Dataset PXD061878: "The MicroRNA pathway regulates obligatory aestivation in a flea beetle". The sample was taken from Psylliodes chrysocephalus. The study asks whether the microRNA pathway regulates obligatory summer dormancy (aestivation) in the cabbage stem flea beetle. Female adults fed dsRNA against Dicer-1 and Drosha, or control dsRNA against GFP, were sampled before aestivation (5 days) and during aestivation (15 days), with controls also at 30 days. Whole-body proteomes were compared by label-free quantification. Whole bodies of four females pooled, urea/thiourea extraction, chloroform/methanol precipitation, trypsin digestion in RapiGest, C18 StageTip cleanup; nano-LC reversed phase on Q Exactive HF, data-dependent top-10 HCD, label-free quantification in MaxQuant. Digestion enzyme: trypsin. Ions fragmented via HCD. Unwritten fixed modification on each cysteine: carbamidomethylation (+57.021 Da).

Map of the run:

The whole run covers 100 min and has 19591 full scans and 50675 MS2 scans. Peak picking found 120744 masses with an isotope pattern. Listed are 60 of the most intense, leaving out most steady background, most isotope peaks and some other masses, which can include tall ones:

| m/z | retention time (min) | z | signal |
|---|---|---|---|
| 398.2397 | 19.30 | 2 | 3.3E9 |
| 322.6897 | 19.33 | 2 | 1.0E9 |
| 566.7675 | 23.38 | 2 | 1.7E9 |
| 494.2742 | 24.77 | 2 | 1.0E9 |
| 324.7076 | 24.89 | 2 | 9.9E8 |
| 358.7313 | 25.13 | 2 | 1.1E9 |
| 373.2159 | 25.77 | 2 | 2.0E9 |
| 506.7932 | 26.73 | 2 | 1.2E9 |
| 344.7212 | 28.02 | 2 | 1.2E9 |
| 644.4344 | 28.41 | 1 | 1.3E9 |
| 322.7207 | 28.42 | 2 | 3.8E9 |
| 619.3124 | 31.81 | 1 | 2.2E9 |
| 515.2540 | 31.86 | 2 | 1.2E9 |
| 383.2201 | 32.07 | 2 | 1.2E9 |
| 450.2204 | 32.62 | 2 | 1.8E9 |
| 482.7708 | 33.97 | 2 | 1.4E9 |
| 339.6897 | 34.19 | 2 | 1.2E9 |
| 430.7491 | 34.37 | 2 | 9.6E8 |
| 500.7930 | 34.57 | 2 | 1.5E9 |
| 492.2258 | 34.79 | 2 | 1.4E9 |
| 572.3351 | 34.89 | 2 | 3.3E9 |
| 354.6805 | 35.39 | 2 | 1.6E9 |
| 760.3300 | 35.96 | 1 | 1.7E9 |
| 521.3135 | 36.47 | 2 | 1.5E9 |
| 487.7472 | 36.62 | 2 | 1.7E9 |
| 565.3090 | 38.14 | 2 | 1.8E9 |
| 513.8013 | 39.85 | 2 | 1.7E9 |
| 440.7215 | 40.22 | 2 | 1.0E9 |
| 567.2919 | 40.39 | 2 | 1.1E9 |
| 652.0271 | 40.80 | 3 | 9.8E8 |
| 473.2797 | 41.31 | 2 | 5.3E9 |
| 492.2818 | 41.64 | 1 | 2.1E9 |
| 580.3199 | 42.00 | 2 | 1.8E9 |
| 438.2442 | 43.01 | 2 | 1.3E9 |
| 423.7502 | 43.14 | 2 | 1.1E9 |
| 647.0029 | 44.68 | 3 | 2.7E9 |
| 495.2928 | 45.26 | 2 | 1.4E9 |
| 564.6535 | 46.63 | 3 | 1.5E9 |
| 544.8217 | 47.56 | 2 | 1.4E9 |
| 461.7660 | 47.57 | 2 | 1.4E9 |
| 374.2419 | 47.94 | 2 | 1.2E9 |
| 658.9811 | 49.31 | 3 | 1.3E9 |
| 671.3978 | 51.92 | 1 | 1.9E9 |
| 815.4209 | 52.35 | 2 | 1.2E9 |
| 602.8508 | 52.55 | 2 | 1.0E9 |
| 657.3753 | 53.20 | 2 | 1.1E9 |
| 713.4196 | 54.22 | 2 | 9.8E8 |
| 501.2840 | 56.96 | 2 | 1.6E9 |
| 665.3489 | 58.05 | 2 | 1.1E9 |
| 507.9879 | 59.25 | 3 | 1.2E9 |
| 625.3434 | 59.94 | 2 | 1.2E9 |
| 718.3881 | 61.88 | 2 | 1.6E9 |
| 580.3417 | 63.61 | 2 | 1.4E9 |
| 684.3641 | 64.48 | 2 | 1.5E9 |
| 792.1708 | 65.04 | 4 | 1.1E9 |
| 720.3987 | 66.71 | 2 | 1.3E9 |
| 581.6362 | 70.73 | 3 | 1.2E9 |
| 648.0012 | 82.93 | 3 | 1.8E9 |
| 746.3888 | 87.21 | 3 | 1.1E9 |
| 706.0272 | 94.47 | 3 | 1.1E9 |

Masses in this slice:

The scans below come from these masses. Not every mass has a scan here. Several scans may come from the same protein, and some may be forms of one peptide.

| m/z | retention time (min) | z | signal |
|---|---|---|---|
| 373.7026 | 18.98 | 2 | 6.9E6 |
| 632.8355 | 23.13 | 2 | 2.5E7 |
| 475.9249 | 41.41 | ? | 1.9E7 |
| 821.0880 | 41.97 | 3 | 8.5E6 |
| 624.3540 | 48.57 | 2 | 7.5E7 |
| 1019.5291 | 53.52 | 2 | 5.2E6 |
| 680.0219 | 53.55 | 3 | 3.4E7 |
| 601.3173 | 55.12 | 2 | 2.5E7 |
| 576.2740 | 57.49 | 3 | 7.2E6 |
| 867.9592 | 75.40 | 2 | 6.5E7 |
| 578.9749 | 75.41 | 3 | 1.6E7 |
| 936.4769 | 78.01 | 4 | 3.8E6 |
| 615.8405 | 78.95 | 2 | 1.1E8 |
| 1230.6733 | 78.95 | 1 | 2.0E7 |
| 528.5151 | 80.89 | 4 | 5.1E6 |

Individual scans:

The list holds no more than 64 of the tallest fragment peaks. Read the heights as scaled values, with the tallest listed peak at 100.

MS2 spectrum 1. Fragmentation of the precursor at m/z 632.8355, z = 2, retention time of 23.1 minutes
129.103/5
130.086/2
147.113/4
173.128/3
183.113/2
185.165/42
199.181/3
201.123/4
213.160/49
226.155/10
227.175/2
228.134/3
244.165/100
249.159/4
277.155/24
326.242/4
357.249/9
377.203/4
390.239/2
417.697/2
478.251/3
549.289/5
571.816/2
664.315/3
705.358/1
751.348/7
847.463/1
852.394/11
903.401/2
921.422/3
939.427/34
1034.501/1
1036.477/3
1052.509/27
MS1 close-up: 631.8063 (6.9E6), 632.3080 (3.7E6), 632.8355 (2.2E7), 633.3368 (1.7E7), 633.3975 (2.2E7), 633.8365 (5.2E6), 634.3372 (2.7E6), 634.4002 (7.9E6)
Call: VLISTSDATTEK (prob. 0.99)
Peak identities:
129.10  y(1)-18
130.09  y(1)-17
147.11  y(1)
173.13  internal IS-28
183.11  internal IS-18
185.17  a(2)
199.18  internal LI-28
201.12  internal IS
213.16  b(2)
227.18  internal LI
326.24  b(3)
377.20  y(3)
417.70  y(8)-18(2+)
478.25  y(4)
549.29  y(5)
664.32  y(6)
751.35  y(7)
852.39  y(8)
921.42  y(9)-18
939.43  y(9)
1034.50  y(10)-18
1052.51  y(10)

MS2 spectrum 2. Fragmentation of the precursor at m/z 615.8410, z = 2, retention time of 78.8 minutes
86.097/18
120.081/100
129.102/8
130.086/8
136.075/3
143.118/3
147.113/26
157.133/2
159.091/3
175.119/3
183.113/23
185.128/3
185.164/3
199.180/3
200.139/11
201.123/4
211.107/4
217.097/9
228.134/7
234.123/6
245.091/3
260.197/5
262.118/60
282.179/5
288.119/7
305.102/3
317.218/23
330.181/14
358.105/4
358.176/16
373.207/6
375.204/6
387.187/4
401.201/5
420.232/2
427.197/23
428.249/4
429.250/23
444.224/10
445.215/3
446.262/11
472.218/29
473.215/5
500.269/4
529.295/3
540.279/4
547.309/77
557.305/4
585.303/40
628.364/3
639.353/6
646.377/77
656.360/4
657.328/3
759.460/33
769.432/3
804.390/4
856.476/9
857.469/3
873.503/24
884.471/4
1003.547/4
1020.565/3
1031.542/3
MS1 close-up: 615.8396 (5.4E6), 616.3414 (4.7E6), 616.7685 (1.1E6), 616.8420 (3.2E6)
Call: (pyro)-QVFNLVTEGIK (prob. 0.99)
Peak identities:
86.10  Imm-L/I
120.08  Imm-F
129.10  y(1)-18
130.09  y(1)-17
147.11  y(1)
183.11  a(2)
200.14  internal NL-28
201.12  internal VT
211.11  b(2)
228.13  internal NL
234.12  internal FN-28
260.20  y(2)
262.12  internal FN
288.12  internal TEG
317.22  y(3)
330.18  a(3)
358.18  b(3)
375.20  internal FNL
387.19  internal VTEG
401.20  internal TEGI
428.25  y(4)-18
444.22  a(4)
446.26  y(4)
472.22  b(4)
529.30  y(5)-18
547.31  y(5)
557.31  a(5)
585.30  b(5)
628.36  y(6)-18
646.38  y(6)
759.46  y(7)
856.48  y(8)-17
873.50  y(8)
1003.55  y(9)-17
1020.57  y(9)

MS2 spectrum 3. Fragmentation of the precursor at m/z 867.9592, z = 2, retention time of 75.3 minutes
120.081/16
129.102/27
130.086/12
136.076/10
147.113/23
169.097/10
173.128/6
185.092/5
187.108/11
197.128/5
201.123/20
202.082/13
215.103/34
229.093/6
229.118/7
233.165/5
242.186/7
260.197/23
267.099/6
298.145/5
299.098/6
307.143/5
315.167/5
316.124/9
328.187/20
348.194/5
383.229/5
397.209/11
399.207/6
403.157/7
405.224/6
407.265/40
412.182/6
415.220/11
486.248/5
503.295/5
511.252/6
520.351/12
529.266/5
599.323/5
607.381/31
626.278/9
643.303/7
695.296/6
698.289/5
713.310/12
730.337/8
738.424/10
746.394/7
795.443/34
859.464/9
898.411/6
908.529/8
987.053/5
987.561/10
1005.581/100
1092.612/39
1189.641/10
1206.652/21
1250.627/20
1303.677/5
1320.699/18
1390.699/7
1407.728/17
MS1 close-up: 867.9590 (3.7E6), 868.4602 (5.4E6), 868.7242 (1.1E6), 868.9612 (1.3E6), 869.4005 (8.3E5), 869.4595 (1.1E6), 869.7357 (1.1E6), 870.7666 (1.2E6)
Call: VDLSNNSPLGMSIFLK (prob. 0.99)
Peak identities:
120.08  Imm-F
129.10  y(1)-18
130.09  y(1)-17
147.11  y(1)
173.13  internal LS-28
185.09  internal SP
187.11  a(2)
201.12  internal LS
202.08  internal SN
215.10  b(2)
229.09  internal NN
229.12  internal DL
242.19  y(2)-18
260.20  y(2)
315.17  internal LSN
316.12  internal SNN
328.19  b(3)
348.19  internal SIF
397.21  b(4)-18
399.21  internal PLGM
403.16  internal SNNS
407.27  y(3)
415.22  b(4)
503.30  y(9)(2+)
511.25  b(5)-18
520.35  y(4)
529.27  b(5)
599.32  internal PLGMSI
607.38  y(5)
626.28  b(6)-17
643.30  b(6)
713.31  b(7)-17
730.34  b(7)
738.42  y(6)
795.44  y(7)
908.53  y(8)
987.56  y(9)-18
1005.58  y(9)
1092.61  y(10)
1206.65  y(11)
1303.68  y(12)-17
1320.70  y(12)
1390.70  y(13)-17
1407.73  y(13)

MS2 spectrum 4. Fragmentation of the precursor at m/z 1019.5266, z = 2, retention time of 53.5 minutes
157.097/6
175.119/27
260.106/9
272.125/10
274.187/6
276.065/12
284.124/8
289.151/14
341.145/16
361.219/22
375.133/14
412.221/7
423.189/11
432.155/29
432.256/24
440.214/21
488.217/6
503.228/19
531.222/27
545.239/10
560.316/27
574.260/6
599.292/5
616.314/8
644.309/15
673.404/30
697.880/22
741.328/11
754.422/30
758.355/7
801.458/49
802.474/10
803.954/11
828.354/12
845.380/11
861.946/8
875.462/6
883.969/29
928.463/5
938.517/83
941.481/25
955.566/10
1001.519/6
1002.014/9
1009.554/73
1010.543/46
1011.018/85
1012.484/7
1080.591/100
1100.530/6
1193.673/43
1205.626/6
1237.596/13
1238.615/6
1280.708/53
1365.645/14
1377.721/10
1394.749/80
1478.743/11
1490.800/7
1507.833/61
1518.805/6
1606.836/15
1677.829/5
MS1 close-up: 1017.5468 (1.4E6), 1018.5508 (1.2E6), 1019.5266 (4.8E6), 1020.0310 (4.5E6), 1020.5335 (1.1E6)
Call: GVDCVLNSLAAHQLQASVR (prob. 0.99)
Peak identities:
157.10  b(2)
175.12  y(1)
260.11  internal CV
272.13  b(3)
274.19  y(2)
276.07  internal DC
361.22  y(3)
375.13  internal VDC
432.16  b(4)
432.26  y(4)
488.22  internal DCVL
503.23  a(5)
531.22  b(5)
560.32  y(5)
616.31  a(6)
644.31  b(6)
673.40  y(6)
697.88  y(13)(2+)
741.33  b(7)-17
754.42  y(14)(2+)
758.36  b(7)
801.46  y(7)
803.95  y(15)(2+)
828.35  b(8)-17
845.38  b(8)
875.46  y(16)-17(2+)
883.97  y(16)(2+)
938.52  y(8)
941.48  y(17)(2+)
1009.55  y(9)
1011.02  precursor-17(2+)
1012.48  b(10)-17
1080.59  y(10)
1193.67  y(11)
1237.60  b(12)
1280.71  y(12)
1377.72  y(13)-17
1394.75  y(13)
1478.74  b(14)
1490.80  y(14)-17
1507.83  y(14)
1677.83  b(16)

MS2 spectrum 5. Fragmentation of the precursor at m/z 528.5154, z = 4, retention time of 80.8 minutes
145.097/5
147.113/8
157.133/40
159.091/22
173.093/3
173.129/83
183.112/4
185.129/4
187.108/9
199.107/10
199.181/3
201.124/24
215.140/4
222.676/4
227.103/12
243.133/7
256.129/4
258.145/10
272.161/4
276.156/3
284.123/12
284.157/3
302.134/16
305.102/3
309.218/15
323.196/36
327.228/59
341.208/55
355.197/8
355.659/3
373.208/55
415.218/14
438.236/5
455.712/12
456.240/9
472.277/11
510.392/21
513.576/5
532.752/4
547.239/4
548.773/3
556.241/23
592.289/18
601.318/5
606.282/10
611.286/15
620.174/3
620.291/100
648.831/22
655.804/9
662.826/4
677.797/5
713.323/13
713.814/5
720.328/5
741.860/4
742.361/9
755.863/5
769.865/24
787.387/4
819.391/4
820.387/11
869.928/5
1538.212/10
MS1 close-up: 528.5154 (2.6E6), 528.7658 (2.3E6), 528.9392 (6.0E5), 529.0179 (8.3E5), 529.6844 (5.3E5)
Call: SLATTVLADPGFLWEVPEK and a calcium ion in place of two protons (+37.947 Da), position not fixed by the fragments (prob. 0.90)
Peak identities:
147.11  y(1)
159.09  Imm-W
173.13  a(2)
183.11  b(2)-18
187.11  y(3)(2+)
201.12  b(2)
258.15  y(2)-18
272.16  b(3)
276.16  y(2)
355.20  b(4)-18
373.21  b(4)
456.24  b(5)-18
472.28  y(4)
601.32  y(5)
677.80  y(11)(2+)
713.32  y(12)(2+)
769.87  y(13)(2+)
819.39  y(14)(2+)
869.93  y(15)(2+)

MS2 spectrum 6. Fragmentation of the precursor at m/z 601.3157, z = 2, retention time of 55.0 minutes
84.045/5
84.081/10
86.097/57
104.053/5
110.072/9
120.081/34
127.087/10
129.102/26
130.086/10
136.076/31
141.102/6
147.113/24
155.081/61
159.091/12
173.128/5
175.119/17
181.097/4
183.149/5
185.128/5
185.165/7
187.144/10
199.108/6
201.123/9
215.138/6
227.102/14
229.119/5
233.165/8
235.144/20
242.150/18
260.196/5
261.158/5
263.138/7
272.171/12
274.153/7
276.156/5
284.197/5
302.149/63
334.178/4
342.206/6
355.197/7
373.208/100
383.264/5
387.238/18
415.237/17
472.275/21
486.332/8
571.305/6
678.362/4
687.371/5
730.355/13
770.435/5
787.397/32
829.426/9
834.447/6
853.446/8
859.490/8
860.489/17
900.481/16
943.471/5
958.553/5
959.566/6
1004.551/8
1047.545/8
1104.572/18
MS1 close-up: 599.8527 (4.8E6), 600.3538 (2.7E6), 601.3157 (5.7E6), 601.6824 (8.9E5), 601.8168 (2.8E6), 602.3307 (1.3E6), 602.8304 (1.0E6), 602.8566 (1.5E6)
Compared with scan 5, the neutral mass is about 909.42 Da lighter. The peaks in common include that scan's y(1), y(2) and y(4).
Call: PGFLWEVPEK (prob. 0.99)
Peak identities:
84.05  Imm-E-18
84.08  Imm-K-17
86.10  Imm-L/I
120.08  Imm-F
127.09  a(2)
129.10  y(1)-18
130.09  y(1)-17
147.11  y(1)
155.08  b(2)
159.09  Imm-W
199.11  internal PE-28
201.12  internal EV-28
227.10  internal PE
229.12  internal EV
233.17  internal FL-28
261.16  internal FL
274.15  a(3)
276.16  y(2)
302.15  b(3)
355.20  y(3)-18
373.21  y(3)
387.24  a(4)
415.24  b(4)
472.28  y(4)
730.36  b(6)
787.40  y(6)
829.43  b(7)
900.48  y(7)
1047.55  y(8)
1104.57  y(9)

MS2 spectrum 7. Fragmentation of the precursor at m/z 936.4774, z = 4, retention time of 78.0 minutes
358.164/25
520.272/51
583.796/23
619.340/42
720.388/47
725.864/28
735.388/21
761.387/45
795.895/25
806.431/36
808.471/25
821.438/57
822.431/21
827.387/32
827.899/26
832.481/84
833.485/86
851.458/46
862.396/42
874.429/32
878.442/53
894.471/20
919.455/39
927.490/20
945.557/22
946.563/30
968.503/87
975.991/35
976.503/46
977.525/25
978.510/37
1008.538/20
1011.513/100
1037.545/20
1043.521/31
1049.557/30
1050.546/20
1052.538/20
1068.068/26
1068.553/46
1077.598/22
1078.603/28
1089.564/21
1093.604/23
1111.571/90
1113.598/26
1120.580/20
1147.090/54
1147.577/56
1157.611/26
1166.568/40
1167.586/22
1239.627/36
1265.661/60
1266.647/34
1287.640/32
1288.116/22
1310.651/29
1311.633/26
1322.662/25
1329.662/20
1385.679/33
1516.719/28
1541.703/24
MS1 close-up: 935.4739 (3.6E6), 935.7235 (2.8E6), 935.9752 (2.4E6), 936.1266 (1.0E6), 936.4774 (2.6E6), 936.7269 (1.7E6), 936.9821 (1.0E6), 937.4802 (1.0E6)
Call: SGESLLVHAGTGGVGQASIAIALHMGCTVFTTVSSQAK (prob. 0.99)
Peak identities:
520.27  y(5)
583.80  b(13)(2+)
619.34  y(6)
720.39  y(7)
725.86  b(16)(2+)
761.39  b(17)(2+)
795.90  b(18)-18(2+)
821.44  y(8)
827.39  y(15)(2+)
894.47  b(9)
919.46  y(17)(2+)
968.50  y(9)
975.99  y(18)(2+)
1011.51  y(19)(2+)
1049.56  y(10)-18
1050.55  y(10)-17
1052.54  b(11)
1068.07  y(20)(2+)
1111.57  y(21)(2+)
1147.09  y(22)(2+)
1166.57  b(13)
1239.63  y(24)(2+)
1265.66  b(14)
1310.65  y(12)-18
1311.63  y(12)-17
1322.66  b(15)
1329.66  b(28)-18(2+)
1385.68  y(13)
1516.72  y(14)

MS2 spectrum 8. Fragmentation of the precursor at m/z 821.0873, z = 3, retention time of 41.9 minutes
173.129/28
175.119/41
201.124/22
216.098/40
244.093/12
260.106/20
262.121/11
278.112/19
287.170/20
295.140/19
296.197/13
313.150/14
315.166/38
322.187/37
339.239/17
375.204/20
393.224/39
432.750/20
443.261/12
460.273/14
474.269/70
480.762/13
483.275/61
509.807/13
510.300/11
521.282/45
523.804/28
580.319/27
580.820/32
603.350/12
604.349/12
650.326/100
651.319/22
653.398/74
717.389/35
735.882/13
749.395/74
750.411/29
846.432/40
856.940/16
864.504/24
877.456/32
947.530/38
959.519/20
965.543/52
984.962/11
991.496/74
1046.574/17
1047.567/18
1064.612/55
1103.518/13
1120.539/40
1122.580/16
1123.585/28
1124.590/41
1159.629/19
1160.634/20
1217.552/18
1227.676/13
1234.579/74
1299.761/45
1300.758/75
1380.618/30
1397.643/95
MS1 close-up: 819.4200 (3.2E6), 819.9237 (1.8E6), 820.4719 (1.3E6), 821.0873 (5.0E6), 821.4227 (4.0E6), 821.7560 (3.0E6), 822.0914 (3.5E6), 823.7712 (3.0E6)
Call: SGAVKPLPNTVYNENQVEQAFR (prob. 0.99)
Peak identities:
173.13  internal TV-28
175.12  y(1)
201.12  internal TV
216.10  b(3)
244.09  internal NE
278.11  internal YN
287.17  a(4)
295.14  internal PNT-18
313.15  internal PNT
315.17  b(4)
322.19  y(2)
339.24  internal KPL
375.20  y(6)(2+)
393.22  y(3)
432.75  b(9)(2+)
443.26  b(5)
474.27  b(10)-18(2+)
483.28  b(10)(2+)
521.28  y(4)
523.80  b(11)-18(2+)
650.33  y(5)
653.40  b(7)
735.88  b(14)(2+)
749.40  y(6)
856.94  b(16)(2+)
877.46  y(7)
947.53  b(10)-18
965.54  b(10)
991.50  y(8)
1064.61  b(11)
1103.52  y(9)-17
1120.54  y(9)
1123.59  y(19)(2+)
1217.55  y(10)-17
1227.68  b(12)
1234.58  y(10)
1380.62  y(11)-17
1397.64  y(11)

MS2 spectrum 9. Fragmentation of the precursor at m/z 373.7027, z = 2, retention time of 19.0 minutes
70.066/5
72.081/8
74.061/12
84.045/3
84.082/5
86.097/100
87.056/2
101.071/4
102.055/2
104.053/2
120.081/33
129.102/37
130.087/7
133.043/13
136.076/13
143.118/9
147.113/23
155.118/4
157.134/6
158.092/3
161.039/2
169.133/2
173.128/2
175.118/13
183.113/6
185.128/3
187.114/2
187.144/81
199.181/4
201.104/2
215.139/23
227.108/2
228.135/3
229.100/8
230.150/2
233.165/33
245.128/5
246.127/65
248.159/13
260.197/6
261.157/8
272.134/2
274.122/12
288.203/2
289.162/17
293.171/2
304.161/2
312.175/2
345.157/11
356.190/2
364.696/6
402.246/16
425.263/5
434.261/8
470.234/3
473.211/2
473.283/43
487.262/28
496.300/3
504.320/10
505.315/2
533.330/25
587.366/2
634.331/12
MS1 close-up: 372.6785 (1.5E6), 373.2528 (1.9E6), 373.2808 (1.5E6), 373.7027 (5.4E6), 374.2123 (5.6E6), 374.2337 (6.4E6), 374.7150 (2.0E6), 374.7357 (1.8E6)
Call: CLAIGGR (prob. 0.95)
Peak identities:
86.10  Imm-L/I
133.04  a(1)
158.09  y(1)-17
175.12  y(1)
228.14  internal IGG
246.13  a(2)
272.13  y(3)-17
274.12  b(2)
289.16  y(3)
345.16  b(3)
364.70  precursor-18(2+)
402.25  y(4)
473.28  y(5)

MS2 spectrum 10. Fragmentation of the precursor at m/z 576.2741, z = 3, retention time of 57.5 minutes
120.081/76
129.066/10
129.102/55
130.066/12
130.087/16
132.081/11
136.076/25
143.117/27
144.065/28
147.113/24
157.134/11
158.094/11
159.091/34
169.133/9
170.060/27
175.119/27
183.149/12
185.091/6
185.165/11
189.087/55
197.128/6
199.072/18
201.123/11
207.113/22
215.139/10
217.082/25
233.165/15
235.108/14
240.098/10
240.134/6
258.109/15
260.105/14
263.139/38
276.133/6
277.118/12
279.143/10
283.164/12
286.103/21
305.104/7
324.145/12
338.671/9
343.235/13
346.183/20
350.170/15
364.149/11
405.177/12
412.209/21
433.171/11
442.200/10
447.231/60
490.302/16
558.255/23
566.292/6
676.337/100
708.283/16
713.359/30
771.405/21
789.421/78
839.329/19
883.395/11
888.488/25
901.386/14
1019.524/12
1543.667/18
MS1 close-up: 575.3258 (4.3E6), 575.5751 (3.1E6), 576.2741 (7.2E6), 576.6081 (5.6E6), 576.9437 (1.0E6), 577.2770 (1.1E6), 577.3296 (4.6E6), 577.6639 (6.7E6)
Call: DTSFEQMVLTQTNGR (prob. 0.99)
Peak identities:
120.08  Imm-F
158.09  y(1)-17
175.12  y(1)
189.09  a(2)
197.13  internal LT-18
199.07  b(2)-18
207.11  internal SF-28
215.14  internal LT
217.08  b(2)
235.11  internal SF
240.10  internal EQ-18
258.11  internal EQ
260.11  internal QM
277.12  internal FE
279.14  y(5)-18(2+)
286.10  b(3)-18
338.67  y(6)(2+)
346.18  y(3)
364.15  internal SFE
405.18  internal FEQ
433.17  b(4)-18
447.23  y(4)
676.34  y(6)
708.28  b(6)
771.41  y(7)-18
789.42  y(7)
839.33  b(7)
888.49  y(8)
1019.52  y(9)

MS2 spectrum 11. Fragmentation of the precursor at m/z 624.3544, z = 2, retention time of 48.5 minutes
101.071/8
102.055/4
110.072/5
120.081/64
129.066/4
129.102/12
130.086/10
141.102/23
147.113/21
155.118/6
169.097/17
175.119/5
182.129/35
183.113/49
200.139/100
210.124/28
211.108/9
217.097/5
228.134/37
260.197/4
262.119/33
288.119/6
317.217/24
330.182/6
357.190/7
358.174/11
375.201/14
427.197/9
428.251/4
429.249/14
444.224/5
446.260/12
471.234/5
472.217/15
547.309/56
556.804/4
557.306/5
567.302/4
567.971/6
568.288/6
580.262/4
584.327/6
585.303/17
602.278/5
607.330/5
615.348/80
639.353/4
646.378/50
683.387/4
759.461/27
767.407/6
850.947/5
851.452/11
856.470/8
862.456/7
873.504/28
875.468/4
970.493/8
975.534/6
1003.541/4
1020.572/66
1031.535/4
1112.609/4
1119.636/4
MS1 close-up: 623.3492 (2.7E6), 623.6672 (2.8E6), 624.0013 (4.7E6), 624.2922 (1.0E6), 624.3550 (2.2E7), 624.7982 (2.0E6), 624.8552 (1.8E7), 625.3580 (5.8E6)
Relative to scan 2, the neutral mass is about 17.03 Da heavier. Shared peaks include that scan's y(2), y(3), y(4), y(5), y(6), y(7), y(8) and y(9). Shifted by that mass: scan 2's b(2) to 228.13, b(3) to 375.20.
Call: QVFNLVTEGIK (prob. 0.99)
Peak identities:
101.07  a(1)
102.06  Imm-E
120.08  Imm-F
129.10  y(1)-18
130.09  y(1)-17
147.11  y(1)
200.14  a(2)
210.12  b(2)-18
211.11  b(2)-17
228.13  b(2)
260.20  y(2)
262.12  internal FN
288.12  internal TEG
317.22  y(3)
357.19  b(3)-18
358.17  b(3)-17
375.20  b(3)
428.25  y(4)-18
446.26  y(4)
471.23  b(4)-18
472.22  b(4)-17
547.31  y(5)
585.30  b(5)-17
615.35  precursor-18(2+)
646.38  y(6)
683.39  b(6)-18
759.46  y(7)
856.47  y(8)-17
873.50  y(8)
970.49  b(9)-18
1003.54  y(9)-17
1020.57  y(9)
1119.64  y(10)

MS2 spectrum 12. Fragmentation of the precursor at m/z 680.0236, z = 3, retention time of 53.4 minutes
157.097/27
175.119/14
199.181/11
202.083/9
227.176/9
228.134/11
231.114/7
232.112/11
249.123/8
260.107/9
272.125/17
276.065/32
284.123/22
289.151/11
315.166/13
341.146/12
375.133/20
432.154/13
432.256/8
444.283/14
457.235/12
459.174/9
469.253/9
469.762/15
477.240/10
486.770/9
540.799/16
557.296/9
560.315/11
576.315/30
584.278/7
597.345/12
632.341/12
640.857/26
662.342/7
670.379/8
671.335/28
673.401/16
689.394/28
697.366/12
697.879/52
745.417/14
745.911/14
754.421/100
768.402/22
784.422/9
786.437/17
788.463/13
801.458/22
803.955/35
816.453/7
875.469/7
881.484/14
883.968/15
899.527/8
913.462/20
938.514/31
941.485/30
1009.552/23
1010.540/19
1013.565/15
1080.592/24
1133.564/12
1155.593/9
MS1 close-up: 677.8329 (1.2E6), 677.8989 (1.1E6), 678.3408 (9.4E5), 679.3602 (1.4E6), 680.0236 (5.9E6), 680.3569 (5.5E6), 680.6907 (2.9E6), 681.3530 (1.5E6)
Same neutral mass as scan 4, in a different charge state and at about the same time. The peaks in common include scan 4's y(8), y(9), y(10), y(13)(2+), y(14)(2+), y(15)(2+), y(16)(2+) and y(17)(2+).
Call: GVDCVLNSLAAHQLQASVR (prob. 0.99)
Peak identities:
157.10  b(2)
175.12  y(1)
202.08  internal NS
228.13  internal LN
232.11  internal CV-28
260.11  internal CV
272.13  b(3)
276.07  internal DC
315.17  internal LNS
375.13  internal VDC
432.15  b(4)
432.26  y(4)
469.76  y(8)(2+)
540.80  y(10)(2+)
560.32  y(5)
597.35  y(11)(2+)
632.34  y(12)-17(2+)
640.86  y(12)(2+)
673.40  y(6)
697.88  y(13)(2+)
745.42  y(14)-18(2+)
745.91  y(14)-17(2+)
754.42  y(14)(2+)
801.46  y(7)
803.96  y(15)(2+)
883.97  y(16)(2+)
938.51  y(8)
941.49  y(17)(2+)
1009.55  y(9)
1080.59  y(10)

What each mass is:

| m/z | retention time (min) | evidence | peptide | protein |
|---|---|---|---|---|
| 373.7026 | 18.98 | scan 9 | CLAIGGR | Fatty acid synthase (A0A9P0DBQ1) |
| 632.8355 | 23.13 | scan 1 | VLISTSDATTEK | Fatty acid synthase (A0A9P0DBQ1) |
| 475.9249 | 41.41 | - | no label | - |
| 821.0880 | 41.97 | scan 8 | SGAVKPLPNTVYNENQVEQAFR | Fatty acid synthase (A0A9P0DBQ1) |
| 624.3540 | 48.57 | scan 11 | QVFNLVTEGIK | Fatty acid synthase (A0A9P0DBQ1) |
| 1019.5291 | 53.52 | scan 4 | GVDCVLNSLAAHQLQASVR | Fatty acid synthase (A0A9P0DBQ1) |
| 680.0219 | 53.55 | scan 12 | GVDCVLNSLAAHQLQASVR | Fatty acid synthase (A0A9P0DBQ1) |
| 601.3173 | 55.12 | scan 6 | PGFLWEVPEK | Fatty acid synthase (A0A9P0DBQ1) |
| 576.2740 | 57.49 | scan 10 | DTSFEQMVLTQTNGR | Fatty acid synthase (A0A9P0DBQ1) |
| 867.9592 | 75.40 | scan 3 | VDLSNNSPLGMSIFLK | Fatty acid synthase (A0A9P0DBQ1) |
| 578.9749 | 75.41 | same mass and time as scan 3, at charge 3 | VDLSNNSPLGMSIFLK | Fatty acid synthase (A0A9P0DBQ1) |
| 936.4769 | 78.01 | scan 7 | SGESLLVHAGTGGVGQASIAIALHMGCTVFTTVSSQAK | Fatty acid synthase (A0A9P0DBQ1) |
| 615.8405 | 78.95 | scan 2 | (pyro)-QVFNLVTEGIK | Fatty acid synthase (A0A9P0DBQ1) |
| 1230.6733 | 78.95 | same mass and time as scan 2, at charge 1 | (pyro)-QVFNLVTEGIK | Fatty acid synthase (A0A9P0DBQ1) |
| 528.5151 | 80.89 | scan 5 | SLATTVLADPGFLWEVPEK, carrying a calcium ion in place of two protons (+37.947 Da) at an undetermined site | Fatty acid synthase (A0A9P0DBQ1) |

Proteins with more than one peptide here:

- Scans 1, 2, 3, 4, 5, 6, 7, 8, 9, 10, 11 and 12: 10 peptides of Fatty acid synthase (PSYICH_LOCUS15116, A0A9P0DBQ1). These scans cover residues 1512-1530, 1558-1595, 1616-1656, 1663-1678, 1700-1732 and 1829-1840 of its 2380 residues.